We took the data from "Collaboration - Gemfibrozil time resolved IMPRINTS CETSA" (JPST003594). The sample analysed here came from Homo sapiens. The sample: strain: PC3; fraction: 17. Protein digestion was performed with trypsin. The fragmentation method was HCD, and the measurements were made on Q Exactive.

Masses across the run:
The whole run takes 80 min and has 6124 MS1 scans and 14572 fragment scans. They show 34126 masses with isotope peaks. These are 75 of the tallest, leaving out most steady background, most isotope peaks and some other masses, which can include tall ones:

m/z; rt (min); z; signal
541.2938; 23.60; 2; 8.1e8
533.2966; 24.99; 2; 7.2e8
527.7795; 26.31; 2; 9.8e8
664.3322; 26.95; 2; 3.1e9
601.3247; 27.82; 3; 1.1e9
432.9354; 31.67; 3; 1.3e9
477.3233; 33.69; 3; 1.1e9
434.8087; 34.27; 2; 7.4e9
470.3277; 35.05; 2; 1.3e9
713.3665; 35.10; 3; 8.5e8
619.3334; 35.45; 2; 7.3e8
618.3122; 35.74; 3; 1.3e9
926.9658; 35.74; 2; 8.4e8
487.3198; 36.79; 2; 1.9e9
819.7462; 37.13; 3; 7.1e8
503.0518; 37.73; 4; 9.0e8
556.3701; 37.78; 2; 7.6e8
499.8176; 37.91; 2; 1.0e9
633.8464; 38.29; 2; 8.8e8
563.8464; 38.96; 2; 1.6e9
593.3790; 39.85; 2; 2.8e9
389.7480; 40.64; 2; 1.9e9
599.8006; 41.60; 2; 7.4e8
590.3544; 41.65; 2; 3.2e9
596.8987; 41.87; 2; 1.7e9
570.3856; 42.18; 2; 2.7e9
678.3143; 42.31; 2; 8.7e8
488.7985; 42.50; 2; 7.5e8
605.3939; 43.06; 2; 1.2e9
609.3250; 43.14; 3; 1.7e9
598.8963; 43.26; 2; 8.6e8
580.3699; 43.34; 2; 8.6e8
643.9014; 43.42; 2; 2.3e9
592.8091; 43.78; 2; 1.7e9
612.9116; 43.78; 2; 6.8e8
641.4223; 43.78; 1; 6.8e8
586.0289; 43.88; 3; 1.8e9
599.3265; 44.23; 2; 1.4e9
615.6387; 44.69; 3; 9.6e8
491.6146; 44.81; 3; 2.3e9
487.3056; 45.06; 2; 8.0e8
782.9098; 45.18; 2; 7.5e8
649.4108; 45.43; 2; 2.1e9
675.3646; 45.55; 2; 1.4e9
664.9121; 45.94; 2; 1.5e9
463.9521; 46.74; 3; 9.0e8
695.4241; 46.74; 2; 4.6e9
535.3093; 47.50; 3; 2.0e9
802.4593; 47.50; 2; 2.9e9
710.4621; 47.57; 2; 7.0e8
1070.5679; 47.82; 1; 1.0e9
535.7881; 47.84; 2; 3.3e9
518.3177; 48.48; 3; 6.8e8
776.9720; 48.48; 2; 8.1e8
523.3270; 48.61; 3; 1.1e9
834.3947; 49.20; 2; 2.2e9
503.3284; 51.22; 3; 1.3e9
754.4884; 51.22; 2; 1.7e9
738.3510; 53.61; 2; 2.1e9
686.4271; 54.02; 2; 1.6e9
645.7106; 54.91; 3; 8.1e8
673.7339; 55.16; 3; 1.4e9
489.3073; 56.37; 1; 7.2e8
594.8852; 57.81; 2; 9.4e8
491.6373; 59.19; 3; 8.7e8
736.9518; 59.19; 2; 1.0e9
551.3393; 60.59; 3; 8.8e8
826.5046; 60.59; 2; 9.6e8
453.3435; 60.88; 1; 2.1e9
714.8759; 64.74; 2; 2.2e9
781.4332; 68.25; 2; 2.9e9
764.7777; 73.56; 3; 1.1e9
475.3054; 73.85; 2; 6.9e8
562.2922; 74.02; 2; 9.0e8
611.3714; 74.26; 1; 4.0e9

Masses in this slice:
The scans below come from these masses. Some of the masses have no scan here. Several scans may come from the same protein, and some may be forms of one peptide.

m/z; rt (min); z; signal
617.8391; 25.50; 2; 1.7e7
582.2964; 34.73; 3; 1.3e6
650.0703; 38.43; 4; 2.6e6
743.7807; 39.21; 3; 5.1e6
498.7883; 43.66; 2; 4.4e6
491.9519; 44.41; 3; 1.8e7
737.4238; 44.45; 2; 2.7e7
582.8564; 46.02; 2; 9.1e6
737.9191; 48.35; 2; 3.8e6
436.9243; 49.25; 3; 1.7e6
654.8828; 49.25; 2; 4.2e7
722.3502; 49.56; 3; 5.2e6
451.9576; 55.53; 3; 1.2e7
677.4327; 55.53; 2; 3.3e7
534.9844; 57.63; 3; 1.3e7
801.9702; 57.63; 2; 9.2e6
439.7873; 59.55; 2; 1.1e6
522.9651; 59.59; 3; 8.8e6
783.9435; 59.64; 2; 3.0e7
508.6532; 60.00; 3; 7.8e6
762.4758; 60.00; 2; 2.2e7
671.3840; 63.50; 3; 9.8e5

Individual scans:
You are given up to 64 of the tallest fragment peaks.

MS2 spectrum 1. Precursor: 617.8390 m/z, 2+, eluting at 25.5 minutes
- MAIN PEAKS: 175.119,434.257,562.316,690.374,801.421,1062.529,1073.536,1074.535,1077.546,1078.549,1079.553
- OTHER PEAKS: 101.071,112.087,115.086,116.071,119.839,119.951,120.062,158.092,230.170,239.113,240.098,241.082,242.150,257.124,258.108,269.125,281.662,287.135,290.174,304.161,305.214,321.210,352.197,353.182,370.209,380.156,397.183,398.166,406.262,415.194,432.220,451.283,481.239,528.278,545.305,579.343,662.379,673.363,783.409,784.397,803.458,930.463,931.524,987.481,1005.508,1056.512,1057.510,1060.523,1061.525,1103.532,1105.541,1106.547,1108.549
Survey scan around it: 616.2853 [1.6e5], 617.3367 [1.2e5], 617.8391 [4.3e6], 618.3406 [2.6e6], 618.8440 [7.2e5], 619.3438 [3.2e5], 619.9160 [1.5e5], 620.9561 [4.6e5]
Annotation: 101.07: immonium Q, 112.09: immonium R-NH3, 158.09: y1-NH3, 175.12: y1, 287.14: y2-NH3, 304.16: y2, 305.21: intact tag, 370.21: int QQL, 406.26: a1, 415.19: y3-NH3, 432.22: y3, 434.26: b1, 528.28: y4-NH3, 545.31: y4, 562.32: b2, 662.38: a3, 673.36: y5, 690.37: b3, 783.41: y6-H2O, 784.40: y6-NH3, 801.42: y6, 803.46: b4, 931.52: b5
Shortlist:
* [TMTpro]-EQQLQER	99%

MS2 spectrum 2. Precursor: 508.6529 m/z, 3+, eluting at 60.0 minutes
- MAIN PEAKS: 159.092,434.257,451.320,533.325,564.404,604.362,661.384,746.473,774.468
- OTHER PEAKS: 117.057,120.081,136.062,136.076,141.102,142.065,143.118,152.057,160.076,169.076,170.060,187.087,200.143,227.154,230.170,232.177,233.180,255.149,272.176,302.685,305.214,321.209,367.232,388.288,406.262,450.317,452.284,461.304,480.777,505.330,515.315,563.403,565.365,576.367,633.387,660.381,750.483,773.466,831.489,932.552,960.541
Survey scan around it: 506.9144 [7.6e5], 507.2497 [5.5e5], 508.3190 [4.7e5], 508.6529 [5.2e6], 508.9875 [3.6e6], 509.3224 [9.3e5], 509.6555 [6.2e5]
Annotation: 159.09: immonium W, 305.21: intact tag, 367.23: y3-NH3^2+, 406.26: a1, 434.26: b1, 451.32: y1, 452.28: y5-NH3^2+, 505.33: a2, 515.32: b2-H2O, 533.33: b2, 564.40: y2, 576.37: a3, 604.36: b3, 633.39: a4, 661.38: b4, 746.47: a5, 750.48: y3, 774.47: b5, 932.55: a6, 960.54: b6
Shortlist:
* [TMTpro]-EVAGLWIK[TMTpro]	99%

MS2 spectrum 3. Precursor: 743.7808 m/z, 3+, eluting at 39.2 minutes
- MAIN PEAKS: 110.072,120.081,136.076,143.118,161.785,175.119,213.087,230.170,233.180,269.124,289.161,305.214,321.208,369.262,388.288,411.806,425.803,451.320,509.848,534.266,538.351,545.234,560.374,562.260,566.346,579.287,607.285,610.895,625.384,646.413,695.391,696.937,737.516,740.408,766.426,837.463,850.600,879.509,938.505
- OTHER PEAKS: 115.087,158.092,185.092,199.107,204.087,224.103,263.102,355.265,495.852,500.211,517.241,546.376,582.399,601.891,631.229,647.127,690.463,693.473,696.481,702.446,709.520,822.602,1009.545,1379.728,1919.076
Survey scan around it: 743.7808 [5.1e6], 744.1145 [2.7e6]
Annotation: 185.09: int PD-CO, 199.11: int TP, 213.09: int PD, 305.21: intact tag, 369.26: b1^2+, 425.80: b2^2+, 451.32: y1, 509.85: b4^2+, 538.35: y2, 560.37: b5^2+, 601.89: b6-H2O^2+, 610.90: b6^2+, 625.38: y3, 646.41: b7^2+, 696.94: b8^2+, 709.52: a1, 737.52: b1, 740.41: y4, 822.60: a2, 837.46: y5, 850.60: b2, 938.51: y6, 1009.55: y7, 1379.73: y11
Shortlist:
* [TMTpro]-K[TMTpro]LPATTATPDSSK[TMTpro]	99%

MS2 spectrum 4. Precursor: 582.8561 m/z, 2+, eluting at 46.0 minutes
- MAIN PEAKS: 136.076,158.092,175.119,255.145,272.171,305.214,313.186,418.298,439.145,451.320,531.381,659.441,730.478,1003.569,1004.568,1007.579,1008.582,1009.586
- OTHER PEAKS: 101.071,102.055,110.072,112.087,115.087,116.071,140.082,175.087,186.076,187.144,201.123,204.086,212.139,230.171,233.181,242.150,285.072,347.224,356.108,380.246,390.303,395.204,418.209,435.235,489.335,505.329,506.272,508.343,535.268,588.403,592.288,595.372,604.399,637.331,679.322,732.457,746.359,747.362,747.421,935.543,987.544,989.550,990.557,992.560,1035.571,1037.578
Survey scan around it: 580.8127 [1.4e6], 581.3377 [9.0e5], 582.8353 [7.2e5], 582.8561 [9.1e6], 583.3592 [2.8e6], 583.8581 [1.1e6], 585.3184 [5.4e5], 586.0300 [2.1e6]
Annotation: 101.07: immonium Q, 112.09: immonium R-NH3, 136.08: immonium Y, 158.09: y1-NH3, 175.12: y1, 255.15: y2-NH3, 272.17: y2, 305.21: intact tag, 313.19: int LQA, 390.30: a1, 418.21: y3-NH3, 418.30: b1, 435.24: y3, 506.27: y4, 531.38: b2, 659.44: b3, 730.48: b4, 747.42: y6
Shortlist:
* [TMTpro]-LLQAYPR	99%

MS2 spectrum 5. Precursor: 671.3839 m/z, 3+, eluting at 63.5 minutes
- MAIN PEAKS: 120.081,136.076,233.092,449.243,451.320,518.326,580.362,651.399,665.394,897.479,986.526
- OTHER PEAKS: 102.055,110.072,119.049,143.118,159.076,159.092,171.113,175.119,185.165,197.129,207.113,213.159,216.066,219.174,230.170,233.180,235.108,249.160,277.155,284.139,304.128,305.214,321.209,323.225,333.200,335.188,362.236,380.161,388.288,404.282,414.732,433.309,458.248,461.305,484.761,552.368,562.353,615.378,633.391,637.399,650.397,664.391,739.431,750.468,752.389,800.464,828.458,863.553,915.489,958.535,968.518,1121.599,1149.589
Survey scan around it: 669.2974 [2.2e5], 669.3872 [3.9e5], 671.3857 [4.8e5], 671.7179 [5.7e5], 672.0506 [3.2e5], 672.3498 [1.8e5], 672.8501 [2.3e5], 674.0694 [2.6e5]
Annotation: 102.06: immonium E, 120.08: immonium F, 136.08: immonium Y, 143.12: int VA-CO, 159.08: int SA, 171.11: int VA, 185.17: int LV-CO, 207.11: int AY-CO, 213.16: int LV, 235.11: int AY, 249.16: int YL-CO, 277.16: int YL, 305.21: intact tag, 362.24: b1, 433.31: a2, 451.32: y1, 461.31: b2, 518.33: b3, 562.35: y2-H2O, 580.36: y2, 633.39: y3-H2O, 637.40: a4, 651.40: y3, 665.39: b4, 750.47: y4, 800.46: a5, 828.46: b5, 863.55: y5, 897.48: b6-H2O, 915.49: b6, 958.54: a7, 968.52: b7-H2O, 986.53: b7, 1121.60: a8, 1149.59: b8
Shortlist:
* [TMTpro]-GVGFYSAYLVAEK[TMTpro]	99%

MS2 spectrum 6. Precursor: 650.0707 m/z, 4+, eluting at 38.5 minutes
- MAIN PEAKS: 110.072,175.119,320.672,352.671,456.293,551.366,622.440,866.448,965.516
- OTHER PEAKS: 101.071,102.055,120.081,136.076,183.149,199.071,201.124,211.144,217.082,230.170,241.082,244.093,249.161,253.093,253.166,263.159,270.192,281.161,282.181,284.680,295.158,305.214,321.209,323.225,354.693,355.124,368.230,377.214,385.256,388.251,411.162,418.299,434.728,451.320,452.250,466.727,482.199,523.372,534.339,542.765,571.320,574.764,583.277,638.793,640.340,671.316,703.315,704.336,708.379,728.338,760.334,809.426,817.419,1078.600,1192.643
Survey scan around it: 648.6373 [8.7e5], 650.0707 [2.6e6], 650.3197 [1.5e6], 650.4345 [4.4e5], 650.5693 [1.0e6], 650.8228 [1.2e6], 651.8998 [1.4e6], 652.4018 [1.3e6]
Annotation: 101.07: immonium Q, 102.06: immonium E, 110.07: immonium H, 175.12: y1, 183.15: int PI-CO, 199.07: int N[Deamidated]T-H2O, 211.14: int PI, 217.08: int N[Deamidated]T, 244.09: int DQ, 253.09: int HD, 270.19: y2-H2O, 282.18: int API, 295.16: b2^2+, 305.21: intact tag, 352.67: b3^2+, 354.69: y6^2+, 368.23: y3-NH3, 385.26: y3, 411.16: int GTHD, 452.25: b1, 456.29: y4, 466.73: b5^2+, 571.32: y5, 574.76: b7^2+, 638.79: b8^2+, 640.34: b3-CH4SO, 703.32: b9^2+, 704.34: b3, 708.38: y6, 760.33: b10^2+, 809.43: y7, 817.42: b4, 866.45: y8, 965.52: y9, 1078.60: y10, 1192.64: y11
Shortlist:
* [TMTpro]-M[Oxidation]HDLN[Deamidated]TDQENLVGTHDAPIR	98%

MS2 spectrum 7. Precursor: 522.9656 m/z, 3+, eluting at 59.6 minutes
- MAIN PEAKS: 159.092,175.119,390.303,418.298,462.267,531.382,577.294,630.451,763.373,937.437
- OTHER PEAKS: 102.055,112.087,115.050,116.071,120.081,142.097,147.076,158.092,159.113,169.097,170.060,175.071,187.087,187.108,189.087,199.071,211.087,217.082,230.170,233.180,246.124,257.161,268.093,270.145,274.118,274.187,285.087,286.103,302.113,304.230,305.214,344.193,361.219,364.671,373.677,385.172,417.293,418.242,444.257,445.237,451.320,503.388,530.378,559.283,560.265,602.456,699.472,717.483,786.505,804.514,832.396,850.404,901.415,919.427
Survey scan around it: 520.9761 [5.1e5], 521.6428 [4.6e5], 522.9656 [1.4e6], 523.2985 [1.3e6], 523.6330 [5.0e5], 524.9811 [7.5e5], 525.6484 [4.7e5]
Annotation: 112.09: immonium R-NH3, 147.08: int SS-CO, 158.09: y1-NH3, 159.09: immonium W, 159.11: int VS-CO, 169.10: int VS-H2O, 175.07: int SS, 175.12: y1, 187.11: int VS, 189.09: int TS, 199.07: int DT-H2O, 217.08: int DT, 246.12: int SW-CO, 257.16: y2-NH3, 274.12: int SW, 274.19: y2, 302.11: int WD, 305.21: intact tag, 344.19: y3-NH3, 361.22: y3, 373.68: y6-NH3^2+, 390.30: a1, 418.30: b1, 444.26: y4-H2O, 445.24: y4-NH3, 462.27: y4, 503.39: a2, 531.38: b2, 559.28: y5-H2O, 560.27: y5-NH3, 577.29: y5, 602.46: a3, 630.45: b3, 699.47: b4-H2O, 717.48: b4, 763.37: y6, 786.51: b5-H2O, 804.51: b5, 832.40: y7-H2O, 850.40: y7, 919.43: y8-H2O, 937.44: y8
Shortlist:
* [TMTpro]-LLVSSWDTSVR	99%

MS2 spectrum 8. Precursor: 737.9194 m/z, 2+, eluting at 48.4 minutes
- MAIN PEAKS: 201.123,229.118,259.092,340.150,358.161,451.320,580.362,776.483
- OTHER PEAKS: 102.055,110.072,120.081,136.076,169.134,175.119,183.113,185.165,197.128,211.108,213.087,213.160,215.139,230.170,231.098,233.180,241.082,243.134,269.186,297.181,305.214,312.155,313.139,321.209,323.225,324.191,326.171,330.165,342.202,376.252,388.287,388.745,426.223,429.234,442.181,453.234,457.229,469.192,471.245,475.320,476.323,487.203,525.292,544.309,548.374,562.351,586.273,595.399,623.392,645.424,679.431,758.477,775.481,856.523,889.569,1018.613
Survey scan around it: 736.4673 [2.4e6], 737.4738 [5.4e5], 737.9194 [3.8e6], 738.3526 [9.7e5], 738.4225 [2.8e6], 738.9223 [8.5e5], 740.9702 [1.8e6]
Annotation: 102.06: immonium E, 169.13: int PV-CO, 197.13: int PV, 201.12: a2, 211.11: b2-H2O, 215.14: int EL-CO, 229.12: b2, 231.10: int EE-CO, 241.08: int EE-H2O, 243.13: int EL, 259.09: int EE, 305.21: intact tag, 324.19: int VEL-H2O, 326.17: int PVE, 330.17: a3, 340.15: b3-H2O, 342.20: int VEL, 358.16: b3, 429.23: a4, 451.32: y1, 457.23: b4, 471.25: int EVEL, 487.20: int EEVE, 562.35: y2-H2O, 580.36: y2, 586.27: b5, 679.43: y3, 758.48: y4-H2O, 776.48: y4, 889.57: y5, 1018.61: y6
Shortlist:
* VEEVELPVEK[TMTpro]	99%

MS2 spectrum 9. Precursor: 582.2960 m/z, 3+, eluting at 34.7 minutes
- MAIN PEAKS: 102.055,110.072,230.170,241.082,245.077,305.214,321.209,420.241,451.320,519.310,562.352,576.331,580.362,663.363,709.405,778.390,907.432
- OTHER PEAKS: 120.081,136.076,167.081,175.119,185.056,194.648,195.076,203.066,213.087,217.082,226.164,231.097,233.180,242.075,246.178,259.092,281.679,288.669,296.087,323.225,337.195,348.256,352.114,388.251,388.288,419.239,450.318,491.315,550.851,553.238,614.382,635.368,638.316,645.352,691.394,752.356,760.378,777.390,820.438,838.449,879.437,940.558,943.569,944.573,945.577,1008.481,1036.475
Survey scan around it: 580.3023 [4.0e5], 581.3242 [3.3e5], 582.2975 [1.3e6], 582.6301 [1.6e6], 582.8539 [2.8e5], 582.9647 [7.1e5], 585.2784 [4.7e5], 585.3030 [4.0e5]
Annotation: 102.06: immonium E, 185.06: int SD-H2O, 203.07: int SD, 217.08: int DE-CO, 226.16: y1^2+, 231.10: int EE-CO, 241.08: int EE-H2O, 245.08: int DE, 259.09: int EE, 281.68: y2-H2O^2+, 305.21: intact tag, 420.24: b1, 451.32: y1, 491.32: a2, 519.31: b2, 562.35: y2-H2O, 576.33: b3, 580.36: y2, 635.37: a4, 645.35: b4-H2O, 663.36: b4, 691.39: y3-H2O, 709.41: y3, 760.38: b5-H2O, 778.39: b5, 820.44: y4-H2O, 838.45: y4, 879.44: a6, 907.43: b6, 1008.48: a7, 1036.48: b7
Shortlist:
* [TMTpro]-DVGSDEEEEK[TMTpro]	99%

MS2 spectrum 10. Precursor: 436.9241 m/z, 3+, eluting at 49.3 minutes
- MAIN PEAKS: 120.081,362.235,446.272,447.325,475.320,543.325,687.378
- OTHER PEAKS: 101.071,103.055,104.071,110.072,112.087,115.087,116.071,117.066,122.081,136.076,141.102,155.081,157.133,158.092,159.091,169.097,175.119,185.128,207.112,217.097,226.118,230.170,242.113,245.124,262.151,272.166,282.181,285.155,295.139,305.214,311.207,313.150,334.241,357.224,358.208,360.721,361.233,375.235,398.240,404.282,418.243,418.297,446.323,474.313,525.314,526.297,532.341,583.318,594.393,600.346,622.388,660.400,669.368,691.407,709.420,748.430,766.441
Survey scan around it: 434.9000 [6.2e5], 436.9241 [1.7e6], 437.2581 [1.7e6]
Annotation: 112.09: immonium R-NH3, 120.08: immonium F, 141.10: int PA-CO, 155.08: int GP, 157.13: int AI-CO, 158.09: y1-NH3, 169.10: int PA, 175.12: y1, 185.13: int AI, 226.12: int GPA, 242.11: int SGP, 245.12: y2-NH3, 262.15: y2, 272.17: y5^2+, 282.18: int PAI, 305.21: intact tag, 313.15: int SGPA, 334.24: a1, 357.22: y3-H2O, 358.21: y3-NH3, 362.24: b1, 375.24: y3, 446.27: y4, 447.33: a2, 475.32: b2, 525.31: y5-H2O, 526.30: y5-NH3, 543.33: y5, 583.32: y6-NH3, 594.39: a3, 600.35: y6, 622.39: b3, 669.37: y7-H2O, 687.38: y7, 691.41: b4-H2O, 709.42: b4, 748.43: b5-H2O, 766.44: b5
Shortlist:
* [TMTpro]-GIFSGPAISR	99%

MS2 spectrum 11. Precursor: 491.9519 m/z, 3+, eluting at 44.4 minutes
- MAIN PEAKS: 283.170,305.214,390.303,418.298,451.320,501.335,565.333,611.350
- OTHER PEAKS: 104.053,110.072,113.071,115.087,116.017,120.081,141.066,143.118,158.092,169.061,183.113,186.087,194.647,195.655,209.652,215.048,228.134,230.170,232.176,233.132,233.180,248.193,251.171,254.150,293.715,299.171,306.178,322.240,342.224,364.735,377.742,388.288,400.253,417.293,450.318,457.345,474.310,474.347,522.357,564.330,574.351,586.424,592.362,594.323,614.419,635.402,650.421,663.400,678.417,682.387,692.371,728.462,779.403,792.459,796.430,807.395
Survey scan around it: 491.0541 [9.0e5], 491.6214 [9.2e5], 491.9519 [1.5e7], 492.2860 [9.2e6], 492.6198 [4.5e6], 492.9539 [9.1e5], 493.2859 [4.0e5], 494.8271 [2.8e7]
Annotation: 104.05: immonium M, 158.09: int NA-CO, 186.09: int NA, 228.13: int IN, 299.17: int INA, 305.21: intact tag, 306.18: y2^2+, 390.30: a1, 418.30: b1, 451.32: y1, 501.34: b2-CH4SO, 565.33: b2, 594.32: y2-NH3, 611.35: y2, 614.42: b3-CH4SO, 650.42: a3, 678.42: b3, 682.39: y3, 728.46: b4-CH4SO, 779.40: y4-NH3, 792.46: b4, 796.43: y4
Shortlist:
* [TMTpro]-IM[Oxidation]INAC[Carbamidomethyl]K[TMTpro]	99%

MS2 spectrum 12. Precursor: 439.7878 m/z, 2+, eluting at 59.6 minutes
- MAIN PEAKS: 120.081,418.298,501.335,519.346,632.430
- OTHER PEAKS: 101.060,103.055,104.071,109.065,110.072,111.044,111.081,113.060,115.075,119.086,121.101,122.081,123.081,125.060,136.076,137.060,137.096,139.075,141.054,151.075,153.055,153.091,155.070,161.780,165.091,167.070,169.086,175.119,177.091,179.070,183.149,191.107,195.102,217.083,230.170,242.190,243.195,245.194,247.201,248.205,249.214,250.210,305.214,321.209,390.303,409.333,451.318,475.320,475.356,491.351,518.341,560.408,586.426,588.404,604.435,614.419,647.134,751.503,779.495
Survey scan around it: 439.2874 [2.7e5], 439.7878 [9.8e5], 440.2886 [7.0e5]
Annotation: nothing assigned
Shortlist: no reliable match

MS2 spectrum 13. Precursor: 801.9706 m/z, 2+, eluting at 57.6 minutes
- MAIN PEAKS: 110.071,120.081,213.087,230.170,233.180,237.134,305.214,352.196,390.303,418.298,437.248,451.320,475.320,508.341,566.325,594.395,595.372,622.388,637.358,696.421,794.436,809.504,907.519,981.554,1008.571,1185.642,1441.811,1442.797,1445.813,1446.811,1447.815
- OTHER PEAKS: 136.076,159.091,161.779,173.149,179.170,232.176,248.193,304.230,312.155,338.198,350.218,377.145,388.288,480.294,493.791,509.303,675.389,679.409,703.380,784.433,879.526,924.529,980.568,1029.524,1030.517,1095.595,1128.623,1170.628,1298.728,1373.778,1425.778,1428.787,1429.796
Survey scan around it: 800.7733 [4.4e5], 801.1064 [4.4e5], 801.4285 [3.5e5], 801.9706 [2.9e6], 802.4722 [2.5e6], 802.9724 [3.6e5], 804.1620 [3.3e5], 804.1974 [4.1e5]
Annotation: 120.08: immonium F, 305.21: intact tag, 377.15: int GFGD, 390.30: a1, 418.30: b1, 451.32: y1, 475.32: b2, 508.34: y2, 594.40: a3, 595.37: y3, 622.39: b3, 679.41: b4, 696.42: y4, 794.44: b5, 809.50: y5, 879.53: a6, 907.52: b6, 924.53: y6, 980.57: a7, 981.55: y7, 1008.57: b7, 1095.60: b8, 1128.62: y8, 1185.64: y9
Shortlist:
* [TMTpro]-LGFGDLTSGK[TMTpro]	99%

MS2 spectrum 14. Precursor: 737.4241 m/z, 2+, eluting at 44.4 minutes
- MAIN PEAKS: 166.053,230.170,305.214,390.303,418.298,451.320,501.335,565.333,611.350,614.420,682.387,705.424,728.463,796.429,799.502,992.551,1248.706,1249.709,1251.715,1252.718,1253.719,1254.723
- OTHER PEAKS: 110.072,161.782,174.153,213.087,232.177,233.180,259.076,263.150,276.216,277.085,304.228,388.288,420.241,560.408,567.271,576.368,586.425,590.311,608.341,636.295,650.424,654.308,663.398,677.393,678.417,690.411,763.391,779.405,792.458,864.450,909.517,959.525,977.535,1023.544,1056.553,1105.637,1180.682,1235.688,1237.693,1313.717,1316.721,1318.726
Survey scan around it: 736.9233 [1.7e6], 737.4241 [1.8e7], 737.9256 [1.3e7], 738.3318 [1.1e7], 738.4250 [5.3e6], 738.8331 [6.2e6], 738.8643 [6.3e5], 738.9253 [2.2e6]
The same neutral mass as scan 11, at another charge and at about the same time. Recurring here: scan 11's b1, b2, b3, b4, y1, y2, y3 and y4.
Annotation: 305.21: intact tag, 390.30: a1, 418.30: b1, 451.32: y1, 501.34: b2-CH4SO, 565.33: b2, 611.35: y2, 614.42: b3-CH4SO, 650.42: a3, 678.42: b3, 682.39: y3, 705.42: parent-CH4SO^2+, 728.46: b4-CH4SO, 779.41: y4-NH3, 792.46: b4, 796.43: y4, 799.50: b5-CH4SO, 909.52: y5, 959.53: b6-CH4SO, 992.55: y6-CH4SO, 1056.55: y6
Shortlist:
* [TMTpro]-IM[Oxidation]INAC[Carbamidomethyl]K[TMTpro]	99%

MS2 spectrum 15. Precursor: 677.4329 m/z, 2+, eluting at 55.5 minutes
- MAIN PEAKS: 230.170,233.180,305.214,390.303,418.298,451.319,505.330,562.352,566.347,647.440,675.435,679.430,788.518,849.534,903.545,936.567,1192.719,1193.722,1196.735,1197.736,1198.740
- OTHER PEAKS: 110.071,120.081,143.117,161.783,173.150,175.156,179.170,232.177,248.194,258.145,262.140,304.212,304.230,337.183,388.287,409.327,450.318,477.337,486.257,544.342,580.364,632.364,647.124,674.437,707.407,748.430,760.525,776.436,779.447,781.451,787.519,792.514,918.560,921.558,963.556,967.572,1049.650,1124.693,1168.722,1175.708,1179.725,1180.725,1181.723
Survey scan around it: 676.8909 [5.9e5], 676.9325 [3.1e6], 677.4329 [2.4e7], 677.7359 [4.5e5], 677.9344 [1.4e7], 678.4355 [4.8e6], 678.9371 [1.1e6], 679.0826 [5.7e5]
Annotation: 258.15: int SGI, 305.21: intact tag, 390.30: a1, 418.30: b1, 451.32: y1, 477.34: a2, 505.33: b2, 544.34: b3-H2O, 562.35: b3, 566.35: y2, 647.44: a4, 675.44: b4, 679.43: y3, 760.53: a5, 788.52: b5, 792.51: y4, 849.53: y5, 903.55: b6, 918.56: y6-H2O, 936.57: y6
Shortlist:
* [TMTpro]-LSGILDK[TMTpro]	95%

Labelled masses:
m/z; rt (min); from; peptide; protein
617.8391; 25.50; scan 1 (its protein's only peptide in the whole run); [TMTpro]-EQQLQER; EEA1 (rests on one peptide)
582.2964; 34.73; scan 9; [TMTpro]-DVGSDEEEEK[TMTpro]; HSP90AA1 (or a close relative)
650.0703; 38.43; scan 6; [TMTpro]-M[Oxidation]HDLN[Deamidated]TDQENLVGTHDAPIR; BUB3
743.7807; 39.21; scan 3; [TMTpro]-K[TMTpro]LPATTATPDSSK[TMTpro]; SH3KBP1
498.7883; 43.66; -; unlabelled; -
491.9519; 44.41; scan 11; [TMTpro]-IM[Oxidation]INAC[Carbamidomethyl]K[TMTpro]; PRPS1 (or a close relative)
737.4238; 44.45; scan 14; [TMTpro]-IM[Oxidation]INAC[Carbamidomethyl]K[TMTpro]; PRPS1 (or a close relative)
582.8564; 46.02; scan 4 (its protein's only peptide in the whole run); [TMTpro]-LLQAYPR; BID (rests on one peptide)
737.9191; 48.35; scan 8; VEEVELPVEK[TMTpro]; PRMT1 (or a close relative)
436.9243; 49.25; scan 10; [TMTpro]-GIFSGPAISR; PRPS1 (or a close relative)
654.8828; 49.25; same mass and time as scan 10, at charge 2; [TMTpro]-GIFSGPAISR; PRPS1 (or a close relative)
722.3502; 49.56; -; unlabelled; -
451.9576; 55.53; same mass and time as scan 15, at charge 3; [TMTpro]-LSGILDK[TMTpro]; SH3KBP1 (or a close relative)
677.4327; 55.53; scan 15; [TMTpro]-LSGILDK[TMTpro]; SH3KBP1 (or a close relative)
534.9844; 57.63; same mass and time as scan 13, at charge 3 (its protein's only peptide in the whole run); [TMTpro]-LGFGDLTSGK[TMTpro]; COX19 (rests on one peptide)
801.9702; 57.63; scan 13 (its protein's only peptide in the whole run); [TMTpro]-LGFGDLTSGK[TMTpro]; COX19 (rests on one peptide)
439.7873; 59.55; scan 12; unlabelled; -
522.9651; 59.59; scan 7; [TMTpro]-LLVSSWDTSVR; BUB3
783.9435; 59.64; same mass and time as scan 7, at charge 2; [TMTpro]-LLVSSWDTSVR; BUB3
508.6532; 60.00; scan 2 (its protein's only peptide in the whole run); [TMTpro]-EVAGLWIK[TMTpro]; GM2A (rests on one peptide)
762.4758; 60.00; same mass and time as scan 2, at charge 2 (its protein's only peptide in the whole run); [TMTpro]-EVAGLWIK[TMTpro]; GM2A (rests on one peptide)
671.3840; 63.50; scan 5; [TMTpro]-GVGFYSAYLVAEK[TMTpro]; HSP90AA1 (or a close relative)

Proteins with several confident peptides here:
- Scans 3 and 15: 2 peptides of SH3 domain-containing kinase-binding protein 1 (SH3KBP1, Q96B97). These scans cover residues 247-259 and 446-452 of its 665 residues. 1 of the peptides could also come from a close relative.
- Scans 5 and 9: 2 peptides of Heat shock protein HSP 90-alpha (HSP90AA1, P07900). These scans cover residues 135-147 and 260-269 of its 732 residues. Each could also come from a close relative.
- Scans 6 and 7: 2 peptides of Mitotic checkpoint protein BUB3 (BUB3, O43684). These scans cover residues 30-40 and 81-100 of its 328 residues.
- Scans 10, 11 and 14: 2 peptides of Ribose-phosphate pyrophosphokinase 1 (PRPS1, P60891). These scans cover residues 72-78 and 251-260 of its 318 residues. Each could also come from a close relative.